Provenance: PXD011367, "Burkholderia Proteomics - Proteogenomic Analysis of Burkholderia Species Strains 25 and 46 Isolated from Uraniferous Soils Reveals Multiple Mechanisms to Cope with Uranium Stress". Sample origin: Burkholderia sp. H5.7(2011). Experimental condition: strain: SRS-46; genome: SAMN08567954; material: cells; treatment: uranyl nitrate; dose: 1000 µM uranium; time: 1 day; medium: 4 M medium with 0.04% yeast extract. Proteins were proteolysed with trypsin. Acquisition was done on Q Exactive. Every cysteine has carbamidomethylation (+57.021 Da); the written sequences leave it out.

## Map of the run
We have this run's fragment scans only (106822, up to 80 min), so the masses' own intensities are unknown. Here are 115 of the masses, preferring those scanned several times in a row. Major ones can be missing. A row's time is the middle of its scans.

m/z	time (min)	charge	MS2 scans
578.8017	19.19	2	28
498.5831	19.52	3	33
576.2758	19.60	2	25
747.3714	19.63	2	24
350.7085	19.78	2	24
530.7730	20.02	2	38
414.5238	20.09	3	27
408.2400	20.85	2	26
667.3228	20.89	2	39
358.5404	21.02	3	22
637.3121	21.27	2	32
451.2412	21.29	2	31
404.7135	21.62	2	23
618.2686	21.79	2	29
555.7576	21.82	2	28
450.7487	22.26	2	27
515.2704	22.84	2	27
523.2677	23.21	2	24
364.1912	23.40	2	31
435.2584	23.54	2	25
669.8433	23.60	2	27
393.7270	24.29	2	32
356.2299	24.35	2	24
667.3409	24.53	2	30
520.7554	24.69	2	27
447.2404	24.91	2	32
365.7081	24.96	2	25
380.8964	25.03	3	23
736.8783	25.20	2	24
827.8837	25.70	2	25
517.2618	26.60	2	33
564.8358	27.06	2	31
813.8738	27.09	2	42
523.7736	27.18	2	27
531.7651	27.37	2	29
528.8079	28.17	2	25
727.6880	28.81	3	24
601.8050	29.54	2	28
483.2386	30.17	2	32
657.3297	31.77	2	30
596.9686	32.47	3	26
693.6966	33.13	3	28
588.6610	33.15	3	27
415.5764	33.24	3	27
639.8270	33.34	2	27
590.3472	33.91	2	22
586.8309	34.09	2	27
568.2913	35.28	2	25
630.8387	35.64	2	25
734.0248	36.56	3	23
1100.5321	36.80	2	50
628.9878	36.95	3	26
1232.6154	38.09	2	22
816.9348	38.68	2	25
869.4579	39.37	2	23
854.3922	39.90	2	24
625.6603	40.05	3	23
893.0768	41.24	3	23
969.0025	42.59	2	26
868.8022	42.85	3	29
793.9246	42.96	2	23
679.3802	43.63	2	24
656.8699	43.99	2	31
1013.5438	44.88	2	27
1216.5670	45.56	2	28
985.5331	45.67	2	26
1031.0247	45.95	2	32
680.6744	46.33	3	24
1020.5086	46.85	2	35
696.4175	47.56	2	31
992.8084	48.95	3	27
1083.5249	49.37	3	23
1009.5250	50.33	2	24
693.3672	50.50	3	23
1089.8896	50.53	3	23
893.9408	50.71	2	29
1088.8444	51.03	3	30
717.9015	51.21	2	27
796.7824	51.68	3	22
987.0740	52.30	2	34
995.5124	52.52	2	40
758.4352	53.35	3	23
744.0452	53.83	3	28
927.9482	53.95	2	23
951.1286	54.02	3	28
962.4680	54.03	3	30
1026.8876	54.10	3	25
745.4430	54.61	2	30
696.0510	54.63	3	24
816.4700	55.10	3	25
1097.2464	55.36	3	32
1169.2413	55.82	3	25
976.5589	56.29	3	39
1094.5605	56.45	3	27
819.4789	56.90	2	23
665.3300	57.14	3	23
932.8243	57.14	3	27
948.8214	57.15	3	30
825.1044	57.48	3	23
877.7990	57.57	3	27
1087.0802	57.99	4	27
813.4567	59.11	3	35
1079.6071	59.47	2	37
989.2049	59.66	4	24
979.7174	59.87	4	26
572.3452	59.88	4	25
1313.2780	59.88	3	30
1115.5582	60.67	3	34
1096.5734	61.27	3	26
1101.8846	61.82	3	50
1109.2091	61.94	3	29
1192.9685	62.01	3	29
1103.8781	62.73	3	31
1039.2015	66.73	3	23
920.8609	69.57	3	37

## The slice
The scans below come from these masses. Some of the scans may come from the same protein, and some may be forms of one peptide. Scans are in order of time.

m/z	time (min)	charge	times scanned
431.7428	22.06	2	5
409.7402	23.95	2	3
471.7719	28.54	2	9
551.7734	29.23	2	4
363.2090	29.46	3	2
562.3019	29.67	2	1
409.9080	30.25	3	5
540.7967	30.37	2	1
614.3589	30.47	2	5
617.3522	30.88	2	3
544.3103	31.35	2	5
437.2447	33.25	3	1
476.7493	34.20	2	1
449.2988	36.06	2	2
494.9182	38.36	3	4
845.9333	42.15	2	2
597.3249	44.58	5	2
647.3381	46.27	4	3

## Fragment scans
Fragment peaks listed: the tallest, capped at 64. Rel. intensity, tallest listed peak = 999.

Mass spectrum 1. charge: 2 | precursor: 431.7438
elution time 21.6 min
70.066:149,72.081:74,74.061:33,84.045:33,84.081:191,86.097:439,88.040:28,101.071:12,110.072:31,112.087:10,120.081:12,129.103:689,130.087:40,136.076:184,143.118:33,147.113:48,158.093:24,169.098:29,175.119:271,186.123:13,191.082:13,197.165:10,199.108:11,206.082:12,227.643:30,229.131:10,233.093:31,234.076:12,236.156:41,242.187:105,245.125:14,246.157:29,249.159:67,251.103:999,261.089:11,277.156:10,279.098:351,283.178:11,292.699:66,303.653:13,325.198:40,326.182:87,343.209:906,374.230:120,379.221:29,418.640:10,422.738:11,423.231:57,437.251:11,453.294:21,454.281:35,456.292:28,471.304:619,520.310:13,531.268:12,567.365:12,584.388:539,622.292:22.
Assigned peaks:
  70.07 Imm-P
  84.08 Imm-K-NH3
  86.10 Imm-L/I
  88.04 a1
  112.09 Imm-R-NH3
  136.08 Imm-Y
  158.09 y1-NH3
  169.10 internal-PA
  175.12 y1
  227.64 y4-NH3++
  229.13 y2-NH3
  236.16 y4++
  242.19 internal-LK
  246.16 y2
  249.16 internal-YL-CO
  251.10 a2
  261.09 b2-H2O
  277.16 internal-YL
  279.10 b2
  292.70 y5++
  325.20 y3-H2O
  326.18 y3-NH3
  343.21 y3
  374.23 y6++
  422.74 p-H2O++
  423.23 p-NH3++
  453.29 y4-H2O
  454.28 y4-NH3
  471.30 y4
  567.37 y5-NH3
  584.39 y5
Top candidate: DYLKPAR (0.98)
Source protein: Fructose-1,6-bisphosphate aldolase (WI38_21500, A0A117XCY0, Burkholderia ubonensis)

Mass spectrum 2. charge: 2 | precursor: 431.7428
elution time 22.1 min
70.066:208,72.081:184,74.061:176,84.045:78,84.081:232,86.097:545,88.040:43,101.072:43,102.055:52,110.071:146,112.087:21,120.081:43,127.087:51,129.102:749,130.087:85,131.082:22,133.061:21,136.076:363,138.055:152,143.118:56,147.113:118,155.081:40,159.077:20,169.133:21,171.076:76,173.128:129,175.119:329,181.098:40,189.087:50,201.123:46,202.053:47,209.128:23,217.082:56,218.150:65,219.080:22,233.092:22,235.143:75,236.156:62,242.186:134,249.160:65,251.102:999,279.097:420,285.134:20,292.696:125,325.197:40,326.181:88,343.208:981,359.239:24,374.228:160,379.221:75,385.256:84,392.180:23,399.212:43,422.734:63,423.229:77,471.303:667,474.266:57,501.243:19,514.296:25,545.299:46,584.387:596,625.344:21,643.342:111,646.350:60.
Same precursor as scan 1. Shared peaks include that scan's b2, y1, y3, y4, y4++, y5, y5++ and y6++.
Assigned peaks:
  70.07 Imm-P
  84.08 Imm-K-NH3
  86.10 Imm-L/I
  88.04 a1
  112.09 Imm-R-NH3
  136.08 Imm-Y
  175.12 y1
  236.16 y4++
  242.19 internal-LK
  251.10 a2
  279.10 b2
  292.70 y5++
  325.20 y3-H2O
  326.18 y3-NH3
  343.21 y3
  374.23 y6++
  392.18 b3
  422.73 p-H2O++
  423.23 p-NH3++
  471.30 y4
  584.39 y5
Top candidate: DYLKPAR (0.70)
Source protein: Fructose-1,6-bisphosphate aldolase (WI38_21500, A0A117XCY0, Burkholderia ubonensis), if the peptide is right

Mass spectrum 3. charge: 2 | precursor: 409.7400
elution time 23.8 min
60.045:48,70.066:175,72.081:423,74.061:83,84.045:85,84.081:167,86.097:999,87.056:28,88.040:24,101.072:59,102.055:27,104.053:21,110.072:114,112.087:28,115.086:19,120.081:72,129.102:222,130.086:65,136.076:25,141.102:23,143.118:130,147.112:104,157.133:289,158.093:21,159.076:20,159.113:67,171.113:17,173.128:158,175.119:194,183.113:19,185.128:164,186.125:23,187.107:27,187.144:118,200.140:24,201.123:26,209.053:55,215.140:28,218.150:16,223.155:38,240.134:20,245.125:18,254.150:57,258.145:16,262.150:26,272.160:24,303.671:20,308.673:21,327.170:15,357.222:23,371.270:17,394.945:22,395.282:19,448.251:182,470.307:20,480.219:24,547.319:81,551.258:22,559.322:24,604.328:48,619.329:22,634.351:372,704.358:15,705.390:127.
Assigned peaks:
  60.05 Imm-S
  72.08 Imm-V
  86.10 Imm-L/I
  112.09 Imm-R-NH3
  157.13 a2
  158.09 y1-NH3
  159.08 internal-AS
  159.11 internal-SV-CO
  175.12 y1
  185.13 b2
  187.11 internal-SV
  240.13 internal-ASV-H2O
  245.13 y2-NH3
  254.15 b3-H2O
  258.15 internal-ASV
  262.15 y2
  272.16 b3
  308.67 y6-H2O++
  448.25 y4
  547.32 y5
  634.35 y6
  705.39 y7
Top candidate: IASVSVSR (0.99)
Source protein: Thioesterase (WT26_01725, A0A1B4PLK2, Burkholderia cepacia)

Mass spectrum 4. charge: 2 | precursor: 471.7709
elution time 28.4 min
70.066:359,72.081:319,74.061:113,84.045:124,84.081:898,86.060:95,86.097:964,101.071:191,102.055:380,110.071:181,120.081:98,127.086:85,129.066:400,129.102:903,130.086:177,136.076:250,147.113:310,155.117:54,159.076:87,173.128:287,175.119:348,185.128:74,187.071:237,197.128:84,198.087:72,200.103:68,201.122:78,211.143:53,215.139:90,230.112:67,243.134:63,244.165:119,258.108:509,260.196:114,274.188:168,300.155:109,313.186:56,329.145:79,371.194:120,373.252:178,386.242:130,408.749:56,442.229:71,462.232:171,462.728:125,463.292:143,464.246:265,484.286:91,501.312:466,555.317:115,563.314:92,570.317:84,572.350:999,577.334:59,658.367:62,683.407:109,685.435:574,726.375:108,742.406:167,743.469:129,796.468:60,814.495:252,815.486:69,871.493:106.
Assigned peaks:
  72.08 Imm-V
  84.05 Imm-E-H2O
  86.10 Imm-L/I
  101.07 a2
  102.06 Imm-E
  129.07 b2
  159.08 internal-GE-CO
  175.12 y1
  185.13 internal-LA
  187.07 internal-GE
  200.10 internal-AQ
  215.14 internal-EL-CO
  230.11 a3
  243.13 internal-EL
  258.11 b3
  274.19 y2
  300.16 internal-GEL
  313.19 internal-LAQ
  371.19 b4
  373.25 y3
  442.23 b5
  484.29 y4-NH3
  501.31 y4
  555.32 y5-NH3
  572.35 y5
  685.44 y6
  796.47 y7-H2O
  871.49 y8
Top candidate: AGELAQVVR (0.99)
Source protein: Fructose-1,6-bisphosphate aldolase (WI38_21500, A0A117XCY0, Burkholderia ubonensis)

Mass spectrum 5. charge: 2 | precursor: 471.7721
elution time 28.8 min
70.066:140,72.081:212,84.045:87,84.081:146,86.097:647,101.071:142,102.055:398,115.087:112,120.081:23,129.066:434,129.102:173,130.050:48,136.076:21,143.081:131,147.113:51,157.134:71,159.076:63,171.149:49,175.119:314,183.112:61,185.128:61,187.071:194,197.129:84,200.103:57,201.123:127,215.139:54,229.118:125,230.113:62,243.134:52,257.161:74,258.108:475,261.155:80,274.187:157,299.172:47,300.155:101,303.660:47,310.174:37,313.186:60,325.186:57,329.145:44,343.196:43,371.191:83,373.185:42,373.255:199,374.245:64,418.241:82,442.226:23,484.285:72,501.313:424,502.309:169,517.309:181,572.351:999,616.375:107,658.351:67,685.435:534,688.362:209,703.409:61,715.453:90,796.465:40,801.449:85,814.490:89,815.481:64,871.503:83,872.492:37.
Same precursor as scan 4 and at about the same time. Recurring here: scan 4's b5, y1, y2, y3, y4, y5, y6 and y8.
Assigned peaks:
  72.08 Imm-V
  84.05 Imm-E-H2O
  86.10 Imm-L/I
  101.07 a2
  102.06 Imm-E
  129.07 b2
  157.13 internal-LA-CO
  159.08 internal-GE-CO
  175.12 y1
  185.13 internal-LA
  187.07 internal-GE
  200.10 internal-AQ
  215.14 internal-EL-CO
  230.11 a3
  243.13 internal-EL
  257.16 y2-NH3
  258.11 b3
  274.19 y2
  299.17 internal-AQV
  300.16 internal-GEL
  313.19 internal-LAQ
  343.20 a4
  371.19 b4
  373.26 y3
  442.23 b5
  484.29 y4-NH3
  501.31 y4
  572.35 y5
  685.44 y6
  796.47 y7-H2O
  871.50 y8
Top candidate: AGELAQVVR (0.99)
Source protein: Fructose-1,6-bisphosphate aldolase (WI38_21500, A0A117XCY0, Burkholderia ubonensis)

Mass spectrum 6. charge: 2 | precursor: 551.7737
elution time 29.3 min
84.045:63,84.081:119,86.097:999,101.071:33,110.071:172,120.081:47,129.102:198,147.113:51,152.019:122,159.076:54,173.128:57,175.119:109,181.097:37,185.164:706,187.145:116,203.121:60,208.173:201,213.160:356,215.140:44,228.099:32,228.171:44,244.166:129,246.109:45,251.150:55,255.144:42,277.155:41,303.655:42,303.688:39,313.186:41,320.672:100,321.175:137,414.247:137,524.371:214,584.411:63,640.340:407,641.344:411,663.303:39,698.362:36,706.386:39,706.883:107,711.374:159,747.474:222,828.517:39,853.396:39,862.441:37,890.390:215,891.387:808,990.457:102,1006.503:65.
Assigned peaks: no ion series assigned
Top candidate: none found

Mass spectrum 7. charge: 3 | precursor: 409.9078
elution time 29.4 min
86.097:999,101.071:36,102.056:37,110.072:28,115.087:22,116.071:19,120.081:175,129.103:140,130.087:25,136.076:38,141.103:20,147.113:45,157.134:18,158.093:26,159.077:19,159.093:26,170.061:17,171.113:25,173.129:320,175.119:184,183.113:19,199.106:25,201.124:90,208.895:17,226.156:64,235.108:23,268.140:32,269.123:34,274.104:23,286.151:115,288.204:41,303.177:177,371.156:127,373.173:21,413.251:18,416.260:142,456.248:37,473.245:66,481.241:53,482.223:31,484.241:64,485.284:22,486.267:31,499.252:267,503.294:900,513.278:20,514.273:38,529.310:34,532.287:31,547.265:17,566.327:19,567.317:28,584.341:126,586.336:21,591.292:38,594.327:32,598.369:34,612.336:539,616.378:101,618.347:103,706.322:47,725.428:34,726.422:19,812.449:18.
Assigned peaks:
  86.10 Imm-L/I
  101.07 Imm-Q
  158.09 y1-NH3
  159.08 internal-TG
  171.11 internal-PT-CO
  173.13 internal-LS-CO
  175.12 y1
  183.11 internal-LS-H2O
  199.11 internal-PT
  201.12 internal-LS
  226.16 b2
  274.10 internal-TGD
  286.15 y2-NH3
  303.18 y2
  371.16 internal-PTGD
  416.26 y3
  481.24 b5-H2O
  482.22 b5-NH3
  484.24 internal-PTGDI
  485.28 y4-H2O
  486.27 y4-NH3
  499.25 b5
  503.29 y4
  584.34 a6
  594.33 b6-H2O
  598.37 y5-H2O
  612.34 b6
  616.38 y5
  812.45 b8
Top candidate: KPTGDILSIQR (0.99)
Source protein: Fructose-1,6-bisphosphate aldolase (WI38_21500, A0A117XCY0, Burkholderia ubonensis)

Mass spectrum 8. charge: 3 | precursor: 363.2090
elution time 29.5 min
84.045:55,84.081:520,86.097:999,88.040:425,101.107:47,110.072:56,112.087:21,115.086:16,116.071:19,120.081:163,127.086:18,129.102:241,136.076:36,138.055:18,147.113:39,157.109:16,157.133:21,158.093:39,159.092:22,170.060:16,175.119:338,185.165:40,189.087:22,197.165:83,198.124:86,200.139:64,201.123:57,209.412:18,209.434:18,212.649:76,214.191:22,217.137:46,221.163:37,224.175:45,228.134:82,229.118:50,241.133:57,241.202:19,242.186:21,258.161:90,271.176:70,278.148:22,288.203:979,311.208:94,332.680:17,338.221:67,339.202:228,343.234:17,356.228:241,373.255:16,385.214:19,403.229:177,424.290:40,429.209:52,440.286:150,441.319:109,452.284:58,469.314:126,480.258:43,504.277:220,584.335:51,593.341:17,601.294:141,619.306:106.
Assigned peaks:
  84.08 Imm-K-NH3
  86.10 Imm-L/I
  88.04 Imm-D
  101.11 a1
  112.09 Imm-R-NH3
  157.11 y1-H2O
  158.09 y1-NH3
  175.12 y1
  200.14 internal-IN-CO
  201.12 internal-ID-CO
  214.19 a2
  224.18 b2-H2O
  228.13 internal-IN
  229.12 internal-ID
  242.19 b2
  271.18 y2-NH3
  288.20 y2
  338.22 b3-H2O
  339.20 b3-NH3
  356.23 b3
  385.21 y3-H2O
  403.23 y3
  441.32 a4
  452.28 b4-NH3
  469.31 b4
  480.26 y8++
  504.28 y4
  584.34 b5
  601.29 y5-H2O
  619.31 y5
Top candidate: KINIDTDLR (0.99)
Source protein: Fructose-1,6-bisphosphate aldolase (WI38_21500, A0A117XCY0, Burkholderia ubonensis)

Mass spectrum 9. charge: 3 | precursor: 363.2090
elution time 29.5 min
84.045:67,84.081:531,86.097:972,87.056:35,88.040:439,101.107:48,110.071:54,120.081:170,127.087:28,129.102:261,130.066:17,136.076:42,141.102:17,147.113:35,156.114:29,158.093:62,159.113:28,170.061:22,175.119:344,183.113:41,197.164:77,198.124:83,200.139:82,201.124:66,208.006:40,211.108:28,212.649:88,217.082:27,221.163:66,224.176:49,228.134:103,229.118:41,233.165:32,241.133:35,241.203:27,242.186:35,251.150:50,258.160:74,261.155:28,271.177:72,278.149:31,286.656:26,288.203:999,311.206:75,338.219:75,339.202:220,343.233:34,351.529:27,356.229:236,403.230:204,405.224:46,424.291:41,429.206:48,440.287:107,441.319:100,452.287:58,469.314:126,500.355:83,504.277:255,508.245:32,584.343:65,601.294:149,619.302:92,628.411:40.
The same precursor as scan 8 and at about the same time. Shared peaks include that scan's b3, b4, b5, y1, y2, y3, y4 and y5.
Assigned peaks:
  84.08 Imm-K-NH3
  86.10 Imm-L/I
  87.06 Imm-N
  88.04 Imm-D
  101.11 a1
  158.09 y1-NH3
  175.12 y1
  200.14 internal-IN-CO
  201.12 internal-ID-CO
  217.08 internal-DT
  224.18 b2-H2O
  228.13 internal-IN
  229.12 internal-ID
  242.19 b2
  271.18 y2-NH3
  288.20 y2
  338.22 b3-H2O
  339.20 b3-NH3
  356.23 b3
  403.23 y3
  441.32 a4
  452.29 b4-NH3
  469.31 b4
  504.28 y4
  584.34 b5
  601.29 y5-H2O
  619.30 y5
Top candidate: KINIDTDLR (0.99)
Source protein: Fructose-1,6-bisphosphate aldolase (WI38_21500, A0A117XCY0, Burkholderia ubonensis)

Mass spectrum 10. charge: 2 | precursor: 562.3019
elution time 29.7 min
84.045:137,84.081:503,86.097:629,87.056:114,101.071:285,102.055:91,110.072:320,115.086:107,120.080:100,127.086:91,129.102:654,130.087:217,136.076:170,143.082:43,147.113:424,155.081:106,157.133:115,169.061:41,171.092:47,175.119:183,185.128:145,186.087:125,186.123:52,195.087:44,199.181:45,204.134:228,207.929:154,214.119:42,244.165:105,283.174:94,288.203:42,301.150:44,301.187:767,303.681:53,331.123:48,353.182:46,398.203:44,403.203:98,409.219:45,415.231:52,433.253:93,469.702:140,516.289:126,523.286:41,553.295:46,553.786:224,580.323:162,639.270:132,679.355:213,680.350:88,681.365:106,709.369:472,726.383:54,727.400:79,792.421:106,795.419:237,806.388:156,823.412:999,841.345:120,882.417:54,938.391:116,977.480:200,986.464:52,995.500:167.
Assigned peaks:
  84.05 Imm-E-H2O
  84.08 Imm-K-NH3
  86.10 Imm-L/I
  87.06 Imm-N
  102.06 Imm-E
  120.08 Imm-F
  127.09 internal-PG-CO
  129.10 y1-H2O
  130.09 y1-NH3
  136.08 Imm-Y
  147.11 y1
  155.08 internal-PG
  186.12 y2-H2O
  204.13 y2
  283.17 y3-H2O
  301.19 y3
  398.20 y4-NH3
  403.20 b6-H2O++
  415.23 y4
  433.25 b3
  553.30 p-H2O++
  553.79 p-NH3++
  580.32 b4
  709.37 b5
  795.42 a6
  806.39 b6-NH3
  823.41 b6
  977.48 b8
Top candidate: RYLFENPGK (0.99)
Source protein: Fructose-1,6-bisphosphate aldolase (WI38_21500, A0A117XCY0, Burkholderia ubonensis)

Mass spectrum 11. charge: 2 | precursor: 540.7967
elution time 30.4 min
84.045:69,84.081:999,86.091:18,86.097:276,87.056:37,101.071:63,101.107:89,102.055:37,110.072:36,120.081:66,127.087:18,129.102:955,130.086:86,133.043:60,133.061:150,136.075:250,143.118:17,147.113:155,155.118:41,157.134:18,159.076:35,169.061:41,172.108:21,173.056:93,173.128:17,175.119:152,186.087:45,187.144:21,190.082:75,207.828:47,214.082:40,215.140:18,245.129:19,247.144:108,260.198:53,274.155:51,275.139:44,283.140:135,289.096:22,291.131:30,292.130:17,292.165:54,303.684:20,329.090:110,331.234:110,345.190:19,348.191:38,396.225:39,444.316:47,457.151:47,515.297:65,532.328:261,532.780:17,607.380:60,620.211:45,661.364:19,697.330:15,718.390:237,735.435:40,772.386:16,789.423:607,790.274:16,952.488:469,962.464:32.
Assigned peaks:
  84.05 Imm-E-H2O
  84.08 Imm-K-NH3
  86.10 Imm-L/I
  101.11 a1
  102.06 Imm-E
  120.08 Imm-F
  136.08 Imm-Y
  175.12 y1
  274.16 b2-H2O
  275.14 b5++
  292.13 internal-YAG
  292.17 b2
  345.19 b3-H2O
  515.30 y4-NH3
  532.33 y4
  661.36 y5
  718.39 y6
  772.39 y7-NH3
  789.42 y7
  952.49 y8
Top candidate: KYAGEPFLR (0.99)
Source protein: Fructose-1,6-bisphosphate aldolase (WI38_21500, A0A117XCY0, Burkholderia ubonensis)

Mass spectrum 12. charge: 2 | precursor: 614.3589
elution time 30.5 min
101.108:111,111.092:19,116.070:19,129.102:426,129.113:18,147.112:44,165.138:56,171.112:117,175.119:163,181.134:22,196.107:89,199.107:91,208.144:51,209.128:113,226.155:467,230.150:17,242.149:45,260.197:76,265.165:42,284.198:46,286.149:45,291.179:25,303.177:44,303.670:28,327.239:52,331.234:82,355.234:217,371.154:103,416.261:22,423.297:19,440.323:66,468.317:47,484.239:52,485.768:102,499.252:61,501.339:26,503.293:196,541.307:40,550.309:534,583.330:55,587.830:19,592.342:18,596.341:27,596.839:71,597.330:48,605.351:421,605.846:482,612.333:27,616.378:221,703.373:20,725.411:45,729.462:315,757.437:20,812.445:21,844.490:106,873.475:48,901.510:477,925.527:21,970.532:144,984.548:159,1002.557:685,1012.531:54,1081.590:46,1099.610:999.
The same neutral mass as scan 7, at another charge. Shared peaks include that scan's b5, b6, b8, y1, y2, y3, y4 and y5.
Assigned peaks:
  101.11 a1
  129.11 Imm-R
  171.11 internal-PT-CO
  175.12 y1
  199.11 internal-PT
  208.14 b2-H2O
  209.13 b2-NH3
  226.16 b2
  242.15 internal-IQ
  286.15 y2-NH3
  303.18 y2
  371.15 internal-PTGD
  416.26 y3
  484.24 internal-PTGDI
  499.25 b5
  503.29 y4
  541.31 y10-H2O++
  550.31 y10++
  605.35 p-H2O++
  605.85 p-NH3++
  612.33 b6
  616.38 y5
  725.41 b7
  729.46 y6
  812.45 b8
  844.49 y7
  901.51 y8
  925.53 b9
  984.55 y9-H2O
  1002.56 y9
  1081.59 y10-H2O
  1099.61 y10
Top candidate: KPTGDILSIQR (0.99)
Source protein: Fructose-1,6-bisphosphate aldolase (WI38_21500, A0A117XCY0, Burkholderia ubonensis)

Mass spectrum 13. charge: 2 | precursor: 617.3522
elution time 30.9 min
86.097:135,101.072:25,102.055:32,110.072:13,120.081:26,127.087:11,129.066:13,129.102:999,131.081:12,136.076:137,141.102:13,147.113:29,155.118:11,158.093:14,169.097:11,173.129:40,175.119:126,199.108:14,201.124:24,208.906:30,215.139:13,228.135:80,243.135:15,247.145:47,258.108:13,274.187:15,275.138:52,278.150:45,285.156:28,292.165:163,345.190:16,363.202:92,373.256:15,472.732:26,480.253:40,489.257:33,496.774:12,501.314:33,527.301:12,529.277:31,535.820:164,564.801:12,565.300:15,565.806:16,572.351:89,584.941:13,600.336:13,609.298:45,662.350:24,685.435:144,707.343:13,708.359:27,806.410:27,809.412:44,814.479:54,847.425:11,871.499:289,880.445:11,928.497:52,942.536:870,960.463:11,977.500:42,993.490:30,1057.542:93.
Against scan 5, the neutral mass is about 291.16 Da heavier. The peaks in common include that scan's y1, y2, y3, y4, y5, y6 and y8. Moved by the same mass: that scan's b4 to 662.35 (b6 here).
Assigned peaks:
  86.10 Imm-L/I
  101.07 Imm-Q
  102.06 Imm-E
  129.07 internal-AG
  136.08 Imm-Y
  158.09 y1-NH3
  175.12 y1
  215.14 internal-EL-CO
  228.14 internal-QV
  243.14 internal-EL
  258.11 internal-AGE
  274.19 y2
  275.14 b5++
  292.17 b2
  345.19 b3-H2O
  363.20 b3
  373.26 y3
  501.31 y4
  527.30 y10-NH3++
  535.82 y10++
  572.35 y5
  662.35 b6
  685.44 y6
  814.48 y7
  871.50 y8
  942.54 y9
Top candidate: YKAGELAQVVR (0.99)
Source protein: Fructose-1,6-bisphosphate aldolase (WI38_21500, A0A117XCY0, Burkholderia ubonensis)

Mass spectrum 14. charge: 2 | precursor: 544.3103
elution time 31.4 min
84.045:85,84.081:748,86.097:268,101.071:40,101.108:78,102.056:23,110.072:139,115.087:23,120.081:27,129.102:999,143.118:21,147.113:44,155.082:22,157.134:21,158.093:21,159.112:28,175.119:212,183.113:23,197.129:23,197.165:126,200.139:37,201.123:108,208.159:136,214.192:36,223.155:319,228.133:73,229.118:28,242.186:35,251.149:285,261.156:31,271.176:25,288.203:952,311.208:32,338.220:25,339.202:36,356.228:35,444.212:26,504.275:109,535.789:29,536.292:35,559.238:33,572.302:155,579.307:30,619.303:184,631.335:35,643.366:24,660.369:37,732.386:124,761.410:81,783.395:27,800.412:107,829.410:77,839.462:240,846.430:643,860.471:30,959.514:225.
Same neutral mass as scan 8, in a different charge state, but 2 min later. Recurring here: scan 8's b2, b3, y1, y2, y4 and y5.
Assigned peaks:
  84.08 Imm-K-NH3
  86.10 Imm-L/I
  101.11 a1
  158.09 y1-NH3
  175.12 y1
  200.14 internal-IN-CO
  201.12 internal-ID-CO
  214.19 a2
  228.13 internal-IN
  229.12 internal-ID
  242.19 b2
  271.18 y2-NH3
  288.20 y2
  338.22 b3-H2O
  339.20 b3-NH3
  356.23 b3
  504.28 y4
  535.79 p-NH3++
  536.29 p-NH3++ M+1
  619.30 y5
  732.39 y6
  800.41 b7
  829.41 y7-NH3
  846.43 y7
  959.51 y8
Top candidate: KINIDTDLR (0.99)
Source protein: Fructose-1,6-bisphosphate aldolase (WI38_21500, A0A117XCY0, Burkholderia ubonensis)

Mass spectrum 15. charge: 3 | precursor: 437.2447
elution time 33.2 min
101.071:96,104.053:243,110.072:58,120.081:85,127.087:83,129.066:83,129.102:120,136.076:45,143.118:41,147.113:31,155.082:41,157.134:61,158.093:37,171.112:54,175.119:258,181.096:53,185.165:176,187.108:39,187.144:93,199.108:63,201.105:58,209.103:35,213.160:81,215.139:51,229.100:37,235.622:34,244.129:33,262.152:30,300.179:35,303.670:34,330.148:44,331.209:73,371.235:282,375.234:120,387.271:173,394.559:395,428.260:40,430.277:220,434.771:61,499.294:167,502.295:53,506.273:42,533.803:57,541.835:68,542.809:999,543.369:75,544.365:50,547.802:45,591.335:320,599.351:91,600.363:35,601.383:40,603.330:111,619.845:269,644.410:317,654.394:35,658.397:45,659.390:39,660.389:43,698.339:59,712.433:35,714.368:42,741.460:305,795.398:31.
Assigned peaks:
  101.07 a2
  129.07 b2
  158.09 y1-NH3
  175.12 y1
  300.18 y5++
  387.27 y3
  394.56 y10+++
  434.77 y7++
  499.29 y8++
  502.30 y4
  533.80 y9-H2O++
  542.81 y9++
  591.34 y10++
  599.35 y5
  619.85 y11++
  712.43 y6
Top candidate: AGPSERLPDLVR (0.99)
Source protein: Type VI secretion protein (WT26_00455, A0A1B4PKW3, Burkholderia cepacia)

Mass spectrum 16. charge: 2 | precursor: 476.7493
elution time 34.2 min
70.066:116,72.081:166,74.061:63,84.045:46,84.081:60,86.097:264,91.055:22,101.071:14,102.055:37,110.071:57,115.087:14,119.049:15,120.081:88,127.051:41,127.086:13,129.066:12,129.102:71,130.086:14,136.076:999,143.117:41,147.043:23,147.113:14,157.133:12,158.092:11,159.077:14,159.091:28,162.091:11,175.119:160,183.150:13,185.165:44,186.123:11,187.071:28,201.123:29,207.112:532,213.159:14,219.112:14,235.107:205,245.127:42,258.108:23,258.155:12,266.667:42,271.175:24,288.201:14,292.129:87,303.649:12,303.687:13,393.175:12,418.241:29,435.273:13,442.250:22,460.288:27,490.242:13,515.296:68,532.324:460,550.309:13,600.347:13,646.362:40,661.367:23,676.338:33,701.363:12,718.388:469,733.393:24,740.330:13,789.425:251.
Compared with scan 11, the neutral mass is about 128.09 Da lighter. The peaks in common include that scan's y1, y4, y5, y6 and y7.
Assigned peaks:
  70.07 Imm-P
  84.05 Imm-E-H2O
  86.10 Imm-L/I
  101.07 internal-AG-CO
  102.06 Imm-E
  120.08 Imm-F
  129.07 internal-AG
  136.08 Imm-Y
  158.09 y1-NH3
  159.08 internal-GE-CO
  175.12 y1
  187.07 internal-GE
  207.11 a2
  235.11 b2
  245.13 internal-PF
  258.11 internal-AGE
  258.16 y4-NH3++
  266.67 y4++
  271.18 y2-NH3
  288.20 y2
  292.13 b3
  418.24 y3-NH3
  435.27 y3
  515.30 y4-NH3
  532.32 y4
  661.37 y5
  701.36 y6-NH3
  718.39 y6
  789.43 y7
Top candidate: YAGEPFLR (0.99)
Source protein: Fructose-1,6-bisphosphate aldolase (WI38_21500, A0A117XCY0, Burkholderia ubonensis)

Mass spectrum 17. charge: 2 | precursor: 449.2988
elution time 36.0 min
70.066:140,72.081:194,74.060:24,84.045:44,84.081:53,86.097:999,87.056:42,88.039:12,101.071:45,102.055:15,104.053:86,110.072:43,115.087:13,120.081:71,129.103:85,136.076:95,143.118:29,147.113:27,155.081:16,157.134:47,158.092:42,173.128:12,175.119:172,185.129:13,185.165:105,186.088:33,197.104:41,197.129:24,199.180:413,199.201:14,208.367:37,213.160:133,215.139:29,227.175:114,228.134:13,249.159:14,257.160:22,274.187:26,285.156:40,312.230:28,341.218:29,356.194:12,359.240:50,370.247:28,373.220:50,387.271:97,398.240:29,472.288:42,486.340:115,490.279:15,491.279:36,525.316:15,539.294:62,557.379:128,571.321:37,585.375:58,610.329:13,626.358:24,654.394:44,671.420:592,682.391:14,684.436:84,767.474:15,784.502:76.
Assigned peaks:
  72.08 Imm-V
  86.10 Imm-L/I
  87.06 Imm-N
  158.09 y1-NH3
  175.12 y1
  185.17 internal-VL-CO
  186.09 internal-NA
  199.18 a2
  213.16 internal-VL
  227.18 b2
  228.13 internal-LN
  257.16 y2-NH3
  274.19 y2
  285.16 internal-NAV
  312.23 internal-VLV
  341.22 b3
  370.25 y3-NH3
  387.27 y3
  398.24 internal-LNAV
  486.34 y4
  557.38 y5
  654.39 y6-NH3
  671.42 y6
  767.47 y7-NH3
  784.50 y7
Top candidate: LLNAVLVR (0.99)
Source protein: Type VI secretion protein (WT26_00455, A0A1B4PKW3, Burkholderia cepacia)

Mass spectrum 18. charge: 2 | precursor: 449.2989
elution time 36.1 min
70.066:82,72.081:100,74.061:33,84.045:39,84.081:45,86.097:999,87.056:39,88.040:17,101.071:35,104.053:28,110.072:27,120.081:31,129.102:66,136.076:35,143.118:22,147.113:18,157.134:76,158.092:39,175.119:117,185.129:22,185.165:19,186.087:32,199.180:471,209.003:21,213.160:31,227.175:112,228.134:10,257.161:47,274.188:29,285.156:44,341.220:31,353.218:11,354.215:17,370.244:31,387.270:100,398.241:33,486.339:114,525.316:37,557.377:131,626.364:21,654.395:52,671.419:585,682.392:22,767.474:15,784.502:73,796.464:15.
The same precursor as scan 17 and at about the same time. The peaks in common include that scan's b3, y1, y2, y3, y4, y5, y6 and y7.
Assigned peaks:
  72.08 Imm-V
  86.10 Imm-L/I
  87.06 Imm-N
  158.09 y1-NH3
  175.12 y1
  185.17 internal-VL-CO
  186.09 internal-NA
  199.18 a2
  213.16 internal-VL
  227.18 b2
  228.13 internal-LN
  257.16 y2-NH3
  274.19 y2
  285.16 internal-NAV
  341.22 b3
  370.24 y3-NH3
  387.27 y3
  398.24 internal-LNAV
  486.34 y4
  557.38 y5
  654.40 y6-NH3
  671.42 y6
  767.47 y7-NH3
  784.50 y7
Top candidate: LLNAVLVR (0.99)
Source protein: Type VI secretion protein (WT26_00455, A0A1B4PKW3, Burkholderia cepacia)

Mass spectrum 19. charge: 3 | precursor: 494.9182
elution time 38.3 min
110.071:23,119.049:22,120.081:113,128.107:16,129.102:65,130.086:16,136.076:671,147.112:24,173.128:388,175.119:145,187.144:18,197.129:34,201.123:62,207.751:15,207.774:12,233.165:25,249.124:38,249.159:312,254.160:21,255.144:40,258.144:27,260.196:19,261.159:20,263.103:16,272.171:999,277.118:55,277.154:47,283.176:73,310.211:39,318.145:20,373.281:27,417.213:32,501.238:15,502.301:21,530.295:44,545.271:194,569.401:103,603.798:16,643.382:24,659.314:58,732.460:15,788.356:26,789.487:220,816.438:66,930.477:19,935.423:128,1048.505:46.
Assigned peaks:
  120.08 Imm-F
  136.08 Imm-Y
  175.12 y1
  233.17 internal-LF-CO
  249.12 internal-FE-CO
  249.16 a2
  254.16 y2-H2O
  255.14 y2-NH3
  261.16 internal-LF
  263.10 internal-FD
  272.17 y2
  277.12 internal-FE
  277.15 b2
  283.18 internal-PGK
  545.27 internal-PGKFD
  603.80 y10++
  816.44 y7
  930.48 y8
Top candidate: YLFENPGKFDPR (0.90)
Source protein: Fructose-1,6-bisphosphate aldolase (WI38_21500, A0A117XCY0, Burkholderia ubonensis)

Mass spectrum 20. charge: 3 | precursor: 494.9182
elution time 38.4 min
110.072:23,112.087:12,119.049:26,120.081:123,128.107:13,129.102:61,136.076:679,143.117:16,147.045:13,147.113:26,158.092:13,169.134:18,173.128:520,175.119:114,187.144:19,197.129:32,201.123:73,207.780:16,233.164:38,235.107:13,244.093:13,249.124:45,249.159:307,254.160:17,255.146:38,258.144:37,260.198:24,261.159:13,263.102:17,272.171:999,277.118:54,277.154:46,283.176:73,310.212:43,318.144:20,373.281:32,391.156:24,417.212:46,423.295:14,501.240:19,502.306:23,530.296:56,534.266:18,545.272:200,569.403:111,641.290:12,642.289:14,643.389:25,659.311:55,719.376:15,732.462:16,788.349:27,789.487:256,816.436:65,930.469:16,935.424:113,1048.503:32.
Same precursor as scan 19 and at about the same time. The peaks in common include scan 19's b2, y1, y2, y7 and y8.
Assigned peaks:
  112.09 Imm-R-NH3
  120.08 Imm-F
  136.08 Imm-Y
  158.09 y1-NH3
  175.12 y1
  233.16 internal-LF-CO
  235.11 internal-FD-CO
  244.09 internal-EN
  249.12 internal-FE-CO
  249.16 a2
  254.16 y2-H2O
  255.15 y2-NH3
  261.16 internal-LF
  263.10 internal-FD
  272.17 y2
  277.12 internal-FE
  277.15 b2
  283.18 internal-PGK
  534.27 y4
  545.27 internal-PGKFD
  719.38 y6
  816.44 y7
  930.47 y8
Top candidate: YLFENPGKFDPR (0.99)
Source protein: Fructose-1,6-bisphosphate aldolase (WI38_21500, A0A117XCY0, Burkholderia ubonensis)

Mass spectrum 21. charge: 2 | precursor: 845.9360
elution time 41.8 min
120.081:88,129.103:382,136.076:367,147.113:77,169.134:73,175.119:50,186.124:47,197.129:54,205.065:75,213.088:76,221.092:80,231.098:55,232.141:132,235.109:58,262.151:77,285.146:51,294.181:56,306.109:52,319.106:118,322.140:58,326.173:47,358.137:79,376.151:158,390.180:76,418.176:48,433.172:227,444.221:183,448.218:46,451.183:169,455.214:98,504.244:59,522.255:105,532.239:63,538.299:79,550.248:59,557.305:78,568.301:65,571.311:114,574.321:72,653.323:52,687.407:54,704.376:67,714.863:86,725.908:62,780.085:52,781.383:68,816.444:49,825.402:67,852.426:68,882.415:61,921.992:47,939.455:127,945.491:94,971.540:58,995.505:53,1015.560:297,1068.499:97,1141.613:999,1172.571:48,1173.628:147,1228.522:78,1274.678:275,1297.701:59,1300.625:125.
Assigned peaks:
  129.10 y1-H2O
  136.08 Imm-Y
  147.11 y1
  213.09 b2-H2O
  231.10 b2
  322.14 internal-TYG
  326.17 internal-PVE
  376.15 b3-H2O
  433.17 b4-H2O
  451.18 b4
  455.21 internal-PVEE
  522.26 a5
  532.24 b5-H2O
  550.25 b5
  568.30 internal-PVEEI
  571.31 y10++
  574.32 y5
  687.41 y6
  816.44 y7
  945.49 y8
  1141.61 y10
  1297.70 y12
Top candidate: ETYGVPVEEIQEGIK (0.99)
Source protein: Fructose-1,6-bisphosphate aldolase (WI38_21500, A0A117XCY0, Burkholderia ubonensis)
Likely interfering peptide: GM[Oxidation]NVTGTPTIFLPDGR, 2+, precursor 846.43. Ions: y1 175.12, b2 205.07, y2 232.14, b3 319.11, b4 418.18, y4 444.22, y5 557.31, y6 704.38, y9 1015.56, y11 1173.63, y12 1274.68

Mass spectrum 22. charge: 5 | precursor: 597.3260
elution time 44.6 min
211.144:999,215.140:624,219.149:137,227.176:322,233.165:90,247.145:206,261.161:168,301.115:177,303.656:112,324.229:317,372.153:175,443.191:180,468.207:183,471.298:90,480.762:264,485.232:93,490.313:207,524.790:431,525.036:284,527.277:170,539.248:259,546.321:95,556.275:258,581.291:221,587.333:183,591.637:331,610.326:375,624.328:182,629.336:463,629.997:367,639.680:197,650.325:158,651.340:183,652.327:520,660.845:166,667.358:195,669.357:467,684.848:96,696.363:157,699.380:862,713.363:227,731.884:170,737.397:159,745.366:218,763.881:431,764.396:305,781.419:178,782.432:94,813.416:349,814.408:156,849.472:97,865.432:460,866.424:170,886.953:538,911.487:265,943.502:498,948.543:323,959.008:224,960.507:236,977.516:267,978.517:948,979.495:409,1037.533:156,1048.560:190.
Assigned peaks: no ion series assigned
Top candidate: not identified

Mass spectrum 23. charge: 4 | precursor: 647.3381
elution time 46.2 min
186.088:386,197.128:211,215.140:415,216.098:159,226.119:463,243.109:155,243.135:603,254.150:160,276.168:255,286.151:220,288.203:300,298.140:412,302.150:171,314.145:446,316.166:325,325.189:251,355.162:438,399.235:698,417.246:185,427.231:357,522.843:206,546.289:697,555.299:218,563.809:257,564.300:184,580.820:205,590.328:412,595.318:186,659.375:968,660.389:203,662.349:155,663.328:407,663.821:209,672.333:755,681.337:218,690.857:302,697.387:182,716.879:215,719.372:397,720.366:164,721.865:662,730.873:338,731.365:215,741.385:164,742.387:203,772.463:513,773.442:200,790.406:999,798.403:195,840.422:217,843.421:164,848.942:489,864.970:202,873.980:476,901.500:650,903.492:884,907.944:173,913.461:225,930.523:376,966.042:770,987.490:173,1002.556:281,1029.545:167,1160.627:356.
Assigned peaks:
  288.20 y2
  325.19 b3
  355.16 internal-PQE
  399.24 y3-H2O
  417.25 y3
  546.29 y4
  555.30 y9-NH3++
  563.81 y9++
  659.38 y5
  672.33 b13-H2O++
  681.34 b13++
  721.87 b14-H2O++
  730.87 b14++
  772.46 y6
  843.42 b16++
  901.50 y7
  907.94 b17++
  1029.55 y8
Top candidate: IPNTHLVMHGSSSVPQELLEEIR (0.90)
Source protein: Fructose-1,6-bisphosphate aldolase (WI38_21500, A0A117XCY0, Burkholderia ubonensis)
Likely interfering peptide: AGGAGIPAFFTNTGYGTVIAEGKETR, 4+, precursor 647.08. Ions: b3 186.09, y2 276.17, b5 314.15, b6 427.23, y5 590.33, b8 595.32, y6 719.37, b9 742.39, y7 790.41, y8 903.49, y9 1002.56, y11 1160.63

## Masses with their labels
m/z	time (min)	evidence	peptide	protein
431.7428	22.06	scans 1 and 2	DYLKPAR	Fructose-1,6-bisphosphate aldolase (A0A117XCY0)
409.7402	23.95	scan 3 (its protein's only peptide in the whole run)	IASVSVSR	Thioesterase (A0A1B4PLK2) (rests on one peptide)
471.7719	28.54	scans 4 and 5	AGELAQVVR	Fructose-1,6-bisphosphate aldolase (A0A117XCY0)
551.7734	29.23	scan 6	not assigned	-
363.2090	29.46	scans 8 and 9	KINIDTDLR	Fructose-1,6-bisphosphate aldolase (A0A117XCY0)
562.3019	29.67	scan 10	RYLFENPGK	Fructose-1,6-bisphosphate aldolase (A0A117XCY0)
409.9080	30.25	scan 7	KPTGDILSIQR	Fructose-1,6-bisphosphate aldolase (A0A117XCY0)
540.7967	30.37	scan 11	KYAGEPFLR	Fructose-1,6-bisphosphate aldolase (A0A117XCY0)
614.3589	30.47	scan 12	KPTGDILSIQR	Fructose-1,6-bisphosphate aldolase (A0A117XCY0)
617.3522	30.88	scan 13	YKAGELAQVVR	Fructose-1,6-bisphosphate aldolase (A0A117XCY0)
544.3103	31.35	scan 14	KINIDTDLR	Fructose-1,6-bisphosphate aldolase (A0A117XCY0)
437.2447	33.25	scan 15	AGPSERLPDLVR	Type VI secretion protein (A0A1B4PKW3)
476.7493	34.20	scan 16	YAGEPFLR	Fructose-1,6-bisphosphate aldolase (A0A117XCY0)
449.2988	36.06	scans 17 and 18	LLNAVLVR	Type VI secretion protein (A0A1B4PKW3)
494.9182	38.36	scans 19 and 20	YLFENPGKFDPR	Fructose-1,6-bisphosphate aldolase (A0A117XCY0)
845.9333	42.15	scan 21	ETYGVPVEEIQEGIK	Fructose-1,6-bisphosphate aldolase (A0A117XCY0)
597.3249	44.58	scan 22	not assigned	-
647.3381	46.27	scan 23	IPNTHLVMHGSSSVPQELLEEIR	Fructose-1,6-bisphosphate aldolase (A0A117XCY0)

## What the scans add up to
- Scans 1, 4, 5, 7, 8, 9, 10, 11, 12, 13, 14, 16, 19, 20, 21 and 23: 11 peptides of Fructose-1,6-bisphosphate aldolase (WI38_21500, A0A117XCY0, Burkholderia ubonensis). These scans cover residues 55-63, 206-216, 224-246, 254-268, 273-281, 290-309 and 344-354 of its 354 residues. Scan 2 may belong here too.
- Scans 15, 17 and 18: 2 peptides of Type VI secretion protein (WT26_00455, A0A1B4PKW3, Burkholderia cepacia). These scans cover residues 312-319 and 372-383 of its 448 residues.